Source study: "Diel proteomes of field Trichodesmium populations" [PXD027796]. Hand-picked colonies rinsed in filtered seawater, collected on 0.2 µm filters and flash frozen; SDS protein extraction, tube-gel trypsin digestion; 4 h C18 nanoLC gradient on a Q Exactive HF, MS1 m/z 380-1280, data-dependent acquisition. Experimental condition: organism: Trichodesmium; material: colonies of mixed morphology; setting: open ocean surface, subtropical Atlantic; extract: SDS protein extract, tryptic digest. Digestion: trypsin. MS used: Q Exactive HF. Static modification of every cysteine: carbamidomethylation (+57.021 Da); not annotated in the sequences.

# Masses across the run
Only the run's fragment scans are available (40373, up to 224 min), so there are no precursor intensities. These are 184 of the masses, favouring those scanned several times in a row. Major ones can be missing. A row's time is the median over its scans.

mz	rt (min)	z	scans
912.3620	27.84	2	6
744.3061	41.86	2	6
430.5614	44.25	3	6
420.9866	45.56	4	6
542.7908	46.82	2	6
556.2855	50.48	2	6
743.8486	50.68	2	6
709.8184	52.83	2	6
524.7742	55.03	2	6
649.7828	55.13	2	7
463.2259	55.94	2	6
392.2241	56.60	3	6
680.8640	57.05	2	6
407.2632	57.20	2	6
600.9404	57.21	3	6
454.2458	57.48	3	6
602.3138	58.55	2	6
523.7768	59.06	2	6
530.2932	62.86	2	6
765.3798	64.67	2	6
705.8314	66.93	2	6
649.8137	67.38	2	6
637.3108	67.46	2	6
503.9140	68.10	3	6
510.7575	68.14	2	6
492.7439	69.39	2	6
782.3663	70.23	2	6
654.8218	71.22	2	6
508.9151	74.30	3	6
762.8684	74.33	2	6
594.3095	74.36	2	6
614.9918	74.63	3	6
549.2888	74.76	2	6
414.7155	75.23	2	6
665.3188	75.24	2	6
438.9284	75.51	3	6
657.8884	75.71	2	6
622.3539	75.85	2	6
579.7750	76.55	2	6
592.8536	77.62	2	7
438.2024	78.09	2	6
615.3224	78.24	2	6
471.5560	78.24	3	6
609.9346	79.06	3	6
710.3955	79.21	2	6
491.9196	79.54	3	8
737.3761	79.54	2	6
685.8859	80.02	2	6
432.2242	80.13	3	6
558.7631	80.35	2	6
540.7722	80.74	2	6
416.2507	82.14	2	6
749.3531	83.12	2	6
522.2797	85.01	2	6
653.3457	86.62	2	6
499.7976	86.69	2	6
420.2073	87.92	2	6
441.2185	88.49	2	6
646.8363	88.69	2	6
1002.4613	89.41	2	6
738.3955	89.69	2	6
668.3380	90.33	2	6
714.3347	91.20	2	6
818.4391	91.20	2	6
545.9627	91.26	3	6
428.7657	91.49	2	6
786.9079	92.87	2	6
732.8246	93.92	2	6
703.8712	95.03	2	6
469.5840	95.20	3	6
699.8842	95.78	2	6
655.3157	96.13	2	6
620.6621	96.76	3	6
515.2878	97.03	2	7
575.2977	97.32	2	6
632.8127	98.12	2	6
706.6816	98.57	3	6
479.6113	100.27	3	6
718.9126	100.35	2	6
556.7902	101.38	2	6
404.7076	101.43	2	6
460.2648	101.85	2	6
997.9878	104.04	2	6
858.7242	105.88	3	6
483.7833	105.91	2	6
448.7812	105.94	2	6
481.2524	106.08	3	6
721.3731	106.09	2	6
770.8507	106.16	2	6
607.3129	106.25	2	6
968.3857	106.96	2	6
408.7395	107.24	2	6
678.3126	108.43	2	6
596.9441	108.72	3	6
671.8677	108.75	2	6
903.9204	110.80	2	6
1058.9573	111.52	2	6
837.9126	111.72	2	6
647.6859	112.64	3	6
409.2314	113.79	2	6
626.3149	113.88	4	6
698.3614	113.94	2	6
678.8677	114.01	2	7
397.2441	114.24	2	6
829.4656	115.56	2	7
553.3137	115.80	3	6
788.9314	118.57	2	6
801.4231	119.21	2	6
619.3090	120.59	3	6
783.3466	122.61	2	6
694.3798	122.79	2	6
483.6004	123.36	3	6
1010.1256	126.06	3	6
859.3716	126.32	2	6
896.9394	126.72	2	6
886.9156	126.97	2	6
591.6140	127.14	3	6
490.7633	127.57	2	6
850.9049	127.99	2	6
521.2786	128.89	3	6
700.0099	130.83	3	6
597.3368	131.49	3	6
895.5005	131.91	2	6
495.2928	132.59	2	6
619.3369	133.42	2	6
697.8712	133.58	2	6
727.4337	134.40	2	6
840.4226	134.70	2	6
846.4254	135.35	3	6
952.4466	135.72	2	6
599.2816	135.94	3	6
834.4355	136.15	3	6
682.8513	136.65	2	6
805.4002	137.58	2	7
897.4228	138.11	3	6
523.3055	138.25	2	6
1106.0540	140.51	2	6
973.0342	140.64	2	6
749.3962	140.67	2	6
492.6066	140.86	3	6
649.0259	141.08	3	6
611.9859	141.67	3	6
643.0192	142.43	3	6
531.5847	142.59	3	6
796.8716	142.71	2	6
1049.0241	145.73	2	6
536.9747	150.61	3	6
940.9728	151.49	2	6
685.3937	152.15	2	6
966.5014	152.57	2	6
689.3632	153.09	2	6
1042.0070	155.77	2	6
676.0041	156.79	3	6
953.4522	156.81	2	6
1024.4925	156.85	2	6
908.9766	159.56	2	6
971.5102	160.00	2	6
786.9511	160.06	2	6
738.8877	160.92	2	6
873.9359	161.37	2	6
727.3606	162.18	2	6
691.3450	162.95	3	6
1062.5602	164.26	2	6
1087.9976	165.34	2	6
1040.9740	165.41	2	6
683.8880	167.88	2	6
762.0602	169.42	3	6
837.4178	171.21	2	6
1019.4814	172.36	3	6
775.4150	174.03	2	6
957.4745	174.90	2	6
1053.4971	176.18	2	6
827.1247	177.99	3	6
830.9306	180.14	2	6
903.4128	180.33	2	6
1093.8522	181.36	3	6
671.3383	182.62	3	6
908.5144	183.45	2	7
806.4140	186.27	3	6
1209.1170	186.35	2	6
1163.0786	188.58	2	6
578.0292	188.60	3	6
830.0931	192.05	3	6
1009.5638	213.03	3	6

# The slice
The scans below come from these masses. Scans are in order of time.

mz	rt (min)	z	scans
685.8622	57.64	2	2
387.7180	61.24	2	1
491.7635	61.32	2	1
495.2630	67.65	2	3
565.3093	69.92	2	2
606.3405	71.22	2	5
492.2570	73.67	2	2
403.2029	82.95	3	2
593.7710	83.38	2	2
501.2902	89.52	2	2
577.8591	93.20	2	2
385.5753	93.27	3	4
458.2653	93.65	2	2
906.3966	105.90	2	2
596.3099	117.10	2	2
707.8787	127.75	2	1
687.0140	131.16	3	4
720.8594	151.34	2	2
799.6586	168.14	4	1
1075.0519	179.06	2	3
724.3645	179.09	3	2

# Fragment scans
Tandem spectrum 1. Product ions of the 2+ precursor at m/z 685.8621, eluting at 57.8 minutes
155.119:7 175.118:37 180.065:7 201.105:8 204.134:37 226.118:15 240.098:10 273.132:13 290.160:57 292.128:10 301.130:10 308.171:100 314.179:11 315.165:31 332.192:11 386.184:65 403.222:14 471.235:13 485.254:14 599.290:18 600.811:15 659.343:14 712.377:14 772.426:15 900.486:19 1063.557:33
Rank 1: GLHYQIQQAQGK (0.99)
Assignments: 204.134 is y2, 273.132 is int. HY-CO, 290.160 is b3-H2O, 292.128 is int. YQ, 301.130 is int. HY, 308.171 is b3, 314.179 is y3-H2O, 315.165 is y3-NH3, 332.192 is y3, 403.222 is y4, 471.235 is b4, 599.290 is b5, 600.811 is y10^2, 659.343 is y6, 712.377 is b6, 772.426 is y7, 900.486 is y8, 1063.557 is y9

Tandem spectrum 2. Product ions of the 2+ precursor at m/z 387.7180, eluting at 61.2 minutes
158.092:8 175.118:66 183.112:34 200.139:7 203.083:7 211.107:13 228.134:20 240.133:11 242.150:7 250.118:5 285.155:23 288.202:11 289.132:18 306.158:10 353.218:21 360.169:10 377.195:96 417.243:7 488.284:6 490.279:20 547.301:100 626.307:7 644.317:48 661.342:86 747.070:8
Rank 1: LNGIAMR (0.99)
Assignments: 158.092 is y1-NH3, 175.118 is y1, 200.139 is a2, 203.083 is int. AM, 211.107 is b2-NH3, 228.134 is b2, 242.150 is int. GIA, 285.155 is b3, 289.132 is y2-NH3, 306.158 is y2, 360.169 is y3-NH3, 377.195 is y3, 490.279 is y4, 547.301 is y5, 644.317 is y6-NH3, 661.342 is y6

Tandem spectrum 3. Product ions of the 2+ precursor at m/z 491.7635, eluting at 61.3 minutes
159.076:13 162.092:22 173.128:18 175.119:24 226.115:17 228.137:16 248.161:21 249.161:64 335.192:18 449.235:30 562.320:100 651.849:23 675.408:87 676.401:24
Rank 1: GSYILNSTK (0.99)
Assignments: 248.161 is y2, 335.192 is y3, 449.235 is y4, 562.320 is y5, 675.408 is y6

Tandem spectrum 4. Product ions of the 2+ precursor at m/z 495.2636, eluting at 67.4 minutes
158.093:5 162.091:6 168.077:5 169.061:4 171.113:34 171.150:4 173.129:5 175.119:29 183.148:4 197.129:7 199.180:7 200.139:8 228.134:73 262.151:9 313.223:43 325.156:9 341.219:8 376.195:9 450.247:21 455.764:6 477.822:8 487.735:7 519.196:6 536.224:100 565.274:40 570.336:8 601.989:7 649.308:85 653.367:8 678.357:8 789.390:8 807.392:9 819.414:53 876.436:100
Rank 1: LGGLICNSR (0.99)
Assignments: 158.093 is y1-NH3, 171.113 is b2, 175.119 is y1, 200.139 is a3, 228.134 is b3, 262.151 is y2, 313.223 is a4, 325.156 is y5^2, 341.219 is b4, 376.195 is y3, 519.196 is y4-NH3, 536.224 is y4, 649.308 is y5, 819.414 is y7, 876.436 is y8

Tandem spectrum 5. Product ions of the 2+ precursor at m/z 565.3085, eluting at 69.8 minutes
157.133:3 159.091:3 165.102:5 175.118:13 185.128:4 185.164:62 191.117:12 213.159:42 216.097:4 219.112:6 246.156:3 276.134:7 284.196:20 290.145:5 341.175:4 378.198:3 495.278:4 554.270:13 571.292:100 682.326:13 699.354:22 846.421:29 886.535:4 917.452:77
Rank 1: IVAFQPNNAR (0.99)
Assignments: 175.118 is y1, 185.164 is a2, 191.117 is int. AF-CO, 213.159 is b2, 219.112 is int. AF, 246.156 is y2, 276.134 is int. FQ, 284.196 is b3, 554.270 is y5-NH3, 571.292 is y5, 682.326 is y6-NH3, 699.354 is y6, 846.421 is y7, 917.452 is y8

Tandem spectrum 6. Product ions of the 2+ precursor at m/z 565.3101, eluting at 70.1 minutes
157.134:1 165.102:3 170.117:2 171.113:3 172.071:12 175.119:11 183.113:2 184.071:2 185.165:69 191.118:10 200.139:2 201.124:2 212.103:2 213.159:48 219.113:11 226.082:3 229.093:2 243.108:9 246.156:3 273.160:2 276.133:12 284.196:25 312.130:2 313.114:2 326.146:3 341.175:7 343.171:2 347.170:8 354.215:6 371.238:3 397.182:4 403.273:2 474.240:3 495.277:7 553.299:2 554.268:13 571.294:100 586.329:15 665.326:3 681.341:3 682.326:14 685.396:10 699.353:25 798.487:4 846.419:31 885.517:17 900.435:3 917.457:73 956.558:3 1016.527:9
The same precursor as scan 5 and at about the same time. The peaks in common include scan 5's b2, b3, y1, y2, y5, y6, y7 and y8.
Rank 1: IVAFQPNNAR (0.99)
Assignments: 171.113 is int. VA, 175.119 is y1, 185.165 is a2, 191.118 is int. AF-CO, 212.103 is int. PN, 213.159 is b2, 219.113 is int. AF, 229.093 is int. NN, 246.156 is y2, 276.133 is int. FQ, 284.196 is b3, 326.146 is int. PNN, 343.171 is y3-NH3, 347.170 is int. AFQ, 397.182 is int. PNNA, 474.240 is y4, 554.268 is y5-NH3, 571.294 is y5, 682.326 is y6-NH3, 699.353 is y6, 846.419 is y7, 900.435 is y8-NH3, 917.457 is y8, 1016.527 is y9

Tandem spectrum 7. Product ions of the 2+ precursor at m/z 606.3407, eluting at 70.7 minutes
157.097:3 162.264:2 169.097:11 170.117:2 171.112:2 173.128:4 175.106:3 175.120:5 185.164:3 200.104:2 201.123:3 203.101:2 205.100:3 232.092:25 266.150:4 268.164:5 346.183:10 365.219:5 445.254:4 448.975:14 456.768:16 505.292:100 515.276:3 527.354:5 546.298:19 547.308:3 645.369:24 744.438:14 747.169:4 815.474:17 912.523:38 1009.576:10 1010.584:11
Rank 1: TTPPAVVTVGGGR (0.99)
Assignments: 157.097 is int. VG, 169.097 is int. PA, 171.112 is int. AV, 173.128 is int. VT-CO, 175.106 is a2, 175.120 is y1, 201.123 is int. VT, 203.101 is b2, 266.150 is int. PPA, 268.164 is int. PAV, 346.183 is y4, 365.219 is int. PPAV, 445.254 is y5, 456.768 is y10^2, 505.292 is y11^2, 546.298 is y6, 547.308 is y12-NH3^2, 645.369 is y7, 744.438 is y8, 815.474 is y9, 912.523 is y10, 1009.576 is y11, 1010.584 is y11+i

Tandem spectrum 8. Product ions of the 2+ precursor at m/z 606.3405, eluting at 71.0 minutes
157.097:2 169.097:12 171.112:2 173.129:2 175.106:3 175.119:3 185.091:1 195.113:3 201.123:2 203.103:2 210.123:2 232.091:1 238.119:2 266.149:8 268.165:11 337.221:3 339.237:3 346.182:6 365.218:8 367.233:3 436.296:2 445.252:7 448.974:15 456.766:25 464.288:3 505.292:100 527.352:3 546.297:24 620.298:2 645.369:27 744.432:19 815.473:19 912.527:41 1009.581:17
Same precursor as scan 7 and at about the same time. The peaks in common include that scan's y6, y7, y8, y9, y10, y10^2, y11 and y11^2.
Rank 1: TTPPAVVTVGGGR (0.99)
Assignments: 157.097 is int. VG, 169.097 is int. PA, 171.112 is int. AV, 173.129 is int. VT-CO, 175.106 is a2, 175.119 is y1, 185.091 is b2-H2O, 195.113 is int. PP, 201.123 is int. VT, 203.103 is b2, 266.149 is int. PPA, 268.165 is int. PAV, 346.182 is y4, 365.218 is int. PPAV, 367.233 is int. PAVV, 445.252 is y5, 456.766 is y10^2, 464.288 is int. PPAVV, 505.292 is y11^2, 546.297 is y6, 645.369 is y7, 744.432 is y8, 815.473 is y9, 912.527 is y10, 1009.581 is y11

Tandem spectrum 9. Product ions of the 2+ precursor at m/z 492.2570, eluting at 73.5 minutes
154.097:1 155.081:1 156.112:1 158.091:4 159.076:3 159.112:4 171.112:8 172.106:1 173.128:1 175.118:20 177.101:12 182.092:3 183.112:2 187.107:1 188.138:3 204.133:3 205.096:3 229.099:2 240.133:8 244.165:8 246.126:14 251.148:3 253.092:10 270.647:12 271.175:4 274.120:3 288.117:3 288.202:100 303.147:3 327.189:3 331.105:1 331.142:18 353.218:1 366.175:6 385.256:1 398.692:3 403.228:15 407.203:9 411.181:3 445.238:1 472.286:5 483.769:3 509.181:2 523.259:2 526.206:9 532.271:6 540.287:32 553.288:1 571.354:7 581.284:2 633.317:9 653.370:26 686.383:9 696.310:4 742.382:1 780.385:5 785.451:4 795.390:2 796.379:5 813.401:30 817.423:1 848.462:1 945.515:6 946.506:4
Rank 1: CGLLHN[+0.9840]LR (0.99)
Assignments: 158.091 is y1-NH3, 171.112 is int. GL, 175.118 is y1, 251.148 is int. LH, 253.092 is int. HN[+0.9840], 270.647 is y4^2, 271.175 is y2-NH3, 288.202 is y2, 303.147 is a3, 327.189 is y5^2, 331.142 is b3, 366.175 is int. LHN[+0.9840], 403.228 is y3, 523.259 is y4-NH3, 540.287 is y4, 553.288 is a5, 581.284 is b5, 653.370 is y5, 696.310 is b6

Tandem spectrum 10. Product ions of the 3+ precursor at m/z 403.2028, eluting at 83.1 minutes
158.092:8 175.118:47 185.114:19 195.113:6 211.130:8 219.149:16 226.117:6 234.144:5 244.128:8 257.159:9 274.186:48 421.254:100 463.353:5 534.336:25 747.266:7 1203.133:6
Rank 1: DKDGEELFVR (0.99)
Assignments: 158.092 is y1-NH3, 175.118 is y1, 211.130 is y3^2, 226.117 is b2-H2O, 244.128 is b2, 257.159 is y2-NH3, 274.186 is y2, 421.254 is y3, 534.336 is y4

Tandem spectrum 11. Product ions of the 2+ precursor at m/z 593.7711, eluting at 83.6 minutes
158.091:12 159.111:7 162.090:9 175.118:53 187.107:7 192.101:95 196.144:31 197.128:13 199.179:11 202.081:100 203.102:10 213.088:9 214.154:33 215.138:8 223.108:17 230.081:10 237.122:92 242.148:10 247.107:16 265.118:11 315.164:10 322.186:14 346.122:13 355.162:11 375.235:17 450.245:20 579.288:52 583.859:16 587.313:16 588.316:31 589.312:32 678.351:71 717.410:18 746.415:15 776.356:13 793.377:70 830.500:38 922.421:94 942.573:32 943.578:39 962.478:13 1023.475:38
Rank 1: YTEDVEQFR (0.99)
Assignments: 158.091 is y1-NH3, 175.118 is y1, 237.122 is a2, 247.107 is b2-H2O, 265.118 is b2, 322.186 is y2, 346.122 is int. TED, 450.245 is y3, 579.288 is y4, 678.351 is y5, 776.356 is y6-NH3, 793.377 is y6, 922.421 is y7, 1023.475 is y8

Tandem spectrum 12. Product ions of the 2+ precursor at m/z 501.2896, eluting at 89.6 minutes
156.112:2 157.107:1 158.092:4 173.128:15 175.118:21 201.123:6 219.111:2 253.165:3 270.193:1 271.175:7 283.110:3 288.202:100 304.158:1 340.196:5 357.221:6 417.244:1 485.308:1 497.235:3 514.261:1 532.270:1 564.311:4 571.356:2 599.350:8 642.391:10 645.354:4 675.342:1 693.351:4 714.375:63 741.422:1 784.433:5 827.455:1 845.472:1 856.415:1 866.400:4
Rank 1: SLRLEDLR (0.85)
Assignments: 157.107 is y1-H2O, 158.092 is y1-NH3, 173.128 is a2, 175.118 is y1, 201.123 is b2, 270.193 is y2-H2O, 271.175 is y2-NH3, 288.202 is y2, 340.196 is b3-NH3, 357.221 is b3, 514.261 is y4-H2O, 532.270 is y4, 571.356 is a5, 599.350 is b5, 645.354 is y5, 714.375 is b6, 784.433 is y6-NH3, 827.455 is b7

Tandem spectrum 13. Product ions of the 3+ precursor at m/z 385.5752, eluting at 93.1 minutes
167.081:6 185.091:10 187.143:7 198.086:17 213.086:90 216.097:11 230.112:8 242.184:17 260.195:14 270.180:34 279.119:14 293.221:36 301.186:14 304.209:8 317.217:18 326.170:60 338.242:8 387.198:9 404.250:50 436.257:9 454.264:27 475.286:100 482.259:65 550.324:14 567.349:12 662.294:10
Rank 1: LKPDLIASGIK (0.99)
Assignments: 198.086 is int. ASG-H2O, 216.097 is int. ASG, 242.184 is b2, 260.195 is y2, 317.217 is y3, 326.170 is int. PDL, 404.250 is y4, 436.257 is b4-H2O, 454.264 is b4, 475.286 is y5, 550.324 is b5-NH3, 567.349 is b5

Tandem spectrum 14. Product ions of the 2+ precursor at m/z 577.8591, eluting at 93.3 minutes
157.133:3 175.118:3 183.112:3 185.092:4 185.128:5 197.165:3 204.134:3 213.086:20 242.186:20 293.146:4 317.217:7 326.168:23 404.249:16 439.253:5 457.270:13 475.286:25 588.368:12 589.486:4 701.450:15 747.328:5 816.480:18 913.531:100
Same neutral mass as scan 13, in a different charge state and at about the same time. Recurring here: that scan's b2, y3, y4 and y5.
Rank 1: LKPDLIASGIK (0.99)
Assignments: 157.133 is int. IA-CO, 185.092 is int. PD-CO, 185.128 is int. IA, 213.086 is int. PD, 242.186 is b2, 317.217 is y3, 326.168 is int. PDL, 404.249 is y4, 439.253 is int. PDLI, 457.270 is y9^2, 475.286 is y5, 588.368 is y6, 701.450 is y7, 816.480 is y8, 913.531 is y9

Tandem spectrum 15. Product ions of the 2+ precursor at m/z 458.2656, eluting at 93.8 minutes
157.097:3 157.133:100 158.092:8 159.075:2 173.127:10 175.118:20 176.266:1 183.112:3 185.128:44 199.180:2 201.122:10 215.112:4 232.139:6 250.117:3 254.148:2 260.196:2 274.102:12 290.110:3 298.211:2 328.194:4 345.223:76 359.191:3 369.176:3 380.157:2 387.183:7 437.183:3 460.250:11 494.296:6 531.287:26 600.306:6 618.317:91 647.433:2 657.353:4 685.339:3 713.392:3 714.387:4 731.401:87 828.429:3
Rank 1: AILSADLGR (0.99)
Assignments: 157.133 is a2, 158.092 is y1-NH3, 159.075 is int. SA, 173.127 is int. LS-CO, 175.118 is y1, 183.112 is int. LS-H2O, 185.128 is b2, 201.122 is int. LS, 215.112 is y2-NH3, 232.139 is y2, 274.102 is int. SAD, 298.211 is b3, 328.194 is y3-NH3, 345.223 is y3, 387.183 is int. LSAD, 460.250 is y4, 531.287 is y5, 600.306 is y6-H2O, 618.317 is y6, 713.392 is y7-H2O, 731.401 is y7

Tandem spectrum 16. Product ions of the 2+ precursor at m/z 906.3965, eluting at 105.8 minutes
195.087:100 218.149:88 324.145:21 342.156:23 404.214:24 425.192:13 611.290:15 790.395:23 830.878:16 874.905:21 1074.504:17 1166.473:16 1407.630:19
Rank 1: HGFTSVMM[+15.9949]DGSLEADAK (0.45); alternatively HGFTSVM[+15.9949]MDGSLEADAK (0.45)
The site of the modification is ambiguous.
Assignments, assuming the first: 195.087 is b2, 218.149 is y2, 324.145 is b3-H2O, 342.156 is b3, 404.214 is y4, 425.192 is b4-H2O, 611.290 is b6-H2O, 790.395 is y8

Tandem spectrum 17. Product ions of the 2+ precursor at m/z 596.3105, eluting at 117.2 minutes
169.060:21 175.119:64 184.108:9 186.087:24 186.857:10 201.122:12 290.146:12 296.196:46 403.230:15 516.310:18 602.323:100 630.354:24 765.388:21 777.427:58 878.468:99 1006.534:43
Rank 1: GQQTFNILDR (0.99)
Assignments: 169.060 is b2-NH3, 175.119 is y1, 186.087 is b2, 290.146 is y2, 403.230 is y3, 516.310 is y4, 630.354 is y5, 777.427 is y6, 878.468 is y7, 1006.534 is y8

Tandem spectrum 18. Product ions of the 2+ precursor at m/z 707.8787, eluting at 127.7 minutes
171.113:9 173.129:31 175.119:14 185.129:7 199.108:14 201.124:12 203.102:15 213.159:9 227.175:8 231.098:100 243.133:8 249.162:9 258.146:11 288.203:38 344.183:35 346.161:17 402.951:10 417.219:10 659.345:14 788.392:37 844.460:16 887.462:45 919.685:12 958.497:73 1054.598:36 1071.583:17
Rank 1: TELLAVEEINQR (0.99)
Assignments: 171.113 is int. AV, 175.119 is y1, 185.129 is int. LA, 203.102 is a2, 227.175 is int. LL, 231.098 is b2, 243.133 is int. EL, 344.183 is b3, 417.219 is y3, 659.345 is y5, 788.392 is y6, 887.462 is y7, 958.497 is y8, 1071.583 is y9

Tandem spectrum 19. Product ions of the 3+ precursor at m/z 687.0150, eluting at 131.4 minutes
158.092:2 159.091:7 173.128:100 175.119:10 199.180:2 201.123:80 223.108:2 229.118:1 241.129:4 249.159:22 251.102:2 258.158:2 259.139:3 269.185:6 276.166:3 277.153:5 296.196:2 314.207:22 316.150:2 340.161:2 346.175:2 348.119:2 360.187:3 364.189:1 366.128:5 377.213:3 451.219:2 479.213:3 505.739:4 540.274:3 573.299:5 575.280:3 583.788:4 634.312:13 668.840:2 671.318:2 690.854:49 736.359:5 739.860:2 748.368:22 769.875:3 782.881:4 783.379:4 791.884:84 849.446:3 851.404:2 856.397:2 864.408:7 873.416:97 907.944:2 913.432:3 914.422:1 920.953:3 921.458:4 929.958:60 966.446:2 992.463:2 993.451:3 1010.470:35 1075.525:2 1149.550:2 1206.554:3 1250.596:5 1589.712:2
Rank 1: no reliable match

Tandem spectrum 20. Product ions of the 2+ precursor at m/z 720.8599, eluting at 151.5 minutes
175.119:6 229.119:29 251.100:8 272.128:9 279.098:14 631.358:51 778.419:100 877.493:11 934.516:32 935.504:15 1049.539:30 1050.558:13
Rank 1: LDYDGVFGTALNR (0.99)
Assignments: 175.119 is y1, 229.119 is b2, 279.098 is int. DY, 631.358 is y6, 778.419 is y7, 877.493 is y8, 934.516 is y9, 1049.539 is y10

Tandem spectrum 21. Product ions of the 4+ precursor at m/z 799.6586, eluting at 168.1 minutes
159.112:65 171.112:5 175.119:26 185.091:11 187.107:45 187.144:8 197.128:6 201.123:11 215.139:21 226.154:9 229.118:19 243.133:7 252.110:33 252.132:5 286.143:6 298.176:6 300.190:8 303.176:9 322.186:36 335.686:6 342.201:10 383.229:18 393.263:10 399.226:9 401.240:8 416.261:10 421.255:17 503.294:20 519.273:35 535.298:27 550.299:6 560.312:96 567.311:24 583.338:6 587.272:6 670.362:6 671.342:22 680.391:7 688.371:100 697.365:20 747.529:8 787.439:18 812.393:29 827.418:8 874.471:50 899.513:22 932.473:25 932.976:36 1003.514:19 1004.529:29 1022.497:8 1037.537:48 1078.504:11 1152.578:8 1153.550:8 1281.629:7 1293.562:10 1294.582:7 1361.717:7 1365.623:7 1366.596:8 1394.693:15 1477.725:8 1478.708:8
Rank 1: SVLTTTIASADLGGRYPSSSDLESVQGSLQR (0.90)
Assignments: 159.112 is a2, 171.112 is int. LG, 175.119 is y1, 185.091 is int. PS, 187.107 is b2, 187.144 is int. LT-CO, 197.128 is int. LT-H2O, 201.123 is int. SL, 215.139 is int. LT, 229.118 is int. DL, 243.133 is int. LE, 300.190 is b3, 303.176 is y2, 335.686 is y6-H2O^2, 383.229 is b4-H2O, 401.240 is b4, 416.261 is y3, 503.294 is y4, 550.299 is y10-NH3^2, 560.312 is y5, 670.362 is y6-H2O, 671.342 is y6-NH3, 688.371 is y6, 787.439 is y7, 932.473 is y27^3, 1003.514 is y9, 1152.578 is b23-H2O^2

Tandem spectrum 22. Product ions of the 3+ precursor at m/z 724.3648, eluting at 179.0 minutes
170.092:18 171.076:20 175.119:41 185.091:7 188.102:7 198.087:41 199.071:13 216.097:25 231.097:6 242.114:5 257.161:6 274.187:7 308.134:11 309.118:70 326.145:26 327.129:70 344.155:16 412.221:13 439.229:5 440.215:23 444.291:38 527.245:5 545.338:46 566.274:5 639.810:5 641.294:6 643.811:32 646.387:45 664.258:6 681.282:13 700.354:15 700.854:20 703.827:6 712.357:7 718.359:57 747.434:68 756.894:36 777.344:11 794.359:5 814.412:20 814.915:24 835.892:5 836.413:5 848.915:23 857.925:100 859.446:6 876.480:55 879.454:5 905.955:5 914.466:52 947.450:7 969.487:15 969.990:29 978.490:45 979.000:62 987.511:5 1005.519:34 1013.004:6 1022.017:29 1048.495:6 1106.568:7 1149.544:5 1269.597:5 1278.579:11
Rank 1: QSQLSDLIGTTEETTTGIVR and a sodium ion in place of a proton (+21.982 Da), position not fixed by the fragments (0.90)
Assignments: 175.119 is y1, 188.102 is a2, 198.087 is b2-H2O, 199.071 is b2-NH3, 216.097 is b2, 231.097 is int. TE, 257.161 is y2-NH3, 274.187 is y2, 326.145 is b3-H2O, 327.129 is b3-NH3, 344.155 is b3, 439.229 is b4-H2O, 440.215 is b4-NH3, 444.291 is y4, 527.245 is b5-NH3, 545.338 is y5, 646.387 is y6, 664.258 is b6-NH3, 681.282 is b6, 718.359 is precursor-H2O^3, 747.434 is y7, 777.344 is b7-NH3, 794.359 is b7, 814.412 is y15^2, 814.915 is y15^2+i, 848.915 is y16-H2O^2, 857.925 is y16^2, 859.446 is y8-NH3, 876.480 is y8, 905.955 is y17-NH3^2, 914.466 is y17^2, 947.450 is b9-NH3, 969.487 is y18-H2O^2, 969.990 is y18-NH3^2, 978.490 is y18^2, 979.000 is y18^2+i, 987.511 is y9-H2O, 1005.519 is y9, 1013.004 is y19-H2O^2, 1022.017 is y19^2, 1048.495 is b10-NH3, 1106.568 is y10, 1149.544 is b11-NH3, 1278.579 is b12-NH3

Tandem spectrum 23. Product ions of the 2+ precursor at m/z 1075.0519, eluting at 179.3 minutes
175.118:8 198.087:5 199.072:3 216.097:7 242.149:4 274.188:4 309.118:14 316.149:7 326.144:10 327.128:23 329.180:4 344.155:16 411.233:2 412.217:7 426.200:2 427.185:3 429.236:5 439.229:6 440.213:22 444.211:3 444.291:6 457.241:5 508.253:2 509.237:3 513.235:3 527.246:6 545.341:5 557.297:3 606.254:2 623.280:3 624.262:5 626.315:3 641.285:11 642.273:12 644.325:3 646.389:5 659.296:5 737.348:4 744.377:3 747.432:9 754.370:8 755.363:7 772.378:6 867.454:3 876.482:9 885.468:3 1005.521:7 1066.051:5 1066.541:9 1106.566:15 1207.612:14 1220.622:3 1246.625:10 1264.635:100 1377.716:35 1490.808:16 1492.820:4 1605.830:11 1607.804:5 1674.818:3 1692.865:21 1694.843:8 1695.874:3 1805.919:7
Against scan 22, the neutral mass is about 21.98 Da lighter. Shared peaks include that scan's y2, y4, y5, y6, y7, y8, y9 and y10. Moved by the same mass: scan 22's b6 to 659.296, b7 to 772.378.
Rank 1: QSQLSDLIGTTEETTTGIVR (0.99)
Assignments: 175.118 is y1, 198.087 is b2-H2O, 199.072 is b2-NH3, 216.097 is b2, 242.149 is int. QL, 274.188 is y2, 316.149 is int. LSD, 326.144 is b3-H2O, 327.128 is b3-NH3, 329.180 is int. SQL, 344.155 is b3, 429.236 is int. LSDL, 439.229 is b4-H2O, 440.213 is b4-NH3, 444.211 is int. QLSD, 444.291 is y4, 457.241 is b4, 527.246 is b5-NH3, 545.341 is y5, 641.285 is b6-H2O, 642.273 is b6-NH3, 646.389 is y6, 659.296 is b6, 747.432 is y7, 754.370 is b7-H2O, 755.363 is b7-NH3, 772.378 is b7, 867.454 is b8-H2O, 876.482 is y8, 885.468 is b8, 1005.521 is y9, 1066.051 is precursor-H2O^2, 1066.541 is precursor-NH3^2, 1106.566 is y10, 1207.612 is y11, 1246.625 is y12-H2O, 1264.635 is y12, 1377.716 is y13, 1490.808 is y14, 1605.830 is y15, 1692.865 is y16, 1805.919 is y17

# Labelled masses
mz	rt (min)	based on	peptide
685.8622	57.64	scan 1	GLHYQIQQAQGK
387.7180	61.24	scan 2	LNGIAMR
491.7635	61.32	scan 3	GSYILNSTK
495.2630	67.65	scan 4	LGGLICNSR
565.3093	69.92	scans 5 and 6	IVAFQPNNAR
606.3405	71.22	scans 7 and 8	TTPPAVVTVGGGR
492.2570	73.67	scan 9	CGLLHN[+0.9840]LR
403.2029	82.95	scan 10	DKDGEELFVR
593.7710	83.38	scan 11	YTEDVEQFR
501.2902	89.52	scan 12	SLRLEDLR
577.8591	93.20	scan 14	LKPDLIASGIK
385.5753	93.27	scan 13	LKPDLIASGIK
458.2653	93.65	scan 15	AILSADLGR
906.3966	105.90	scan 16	HGFTSVMM[+15.9949]DGSLEADAK (site uncertain)
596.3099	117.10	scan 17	GQQTFNILDR
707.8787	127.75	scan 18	TELLAVEEINQR
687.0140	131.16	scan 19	not assigned
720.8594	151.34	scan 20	LDYDGVFGTALNR
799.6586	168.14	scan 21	SVLTTTIASADLGGRYPSSSDLESVQGSLQR
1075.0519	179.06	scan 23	QSQLSDLIGTTEETTTGIVR
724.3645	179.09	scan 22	QSQLSDLIGTTEETTTGIVR + a sodium ion in place of a proton (+21.982 Da) (site open)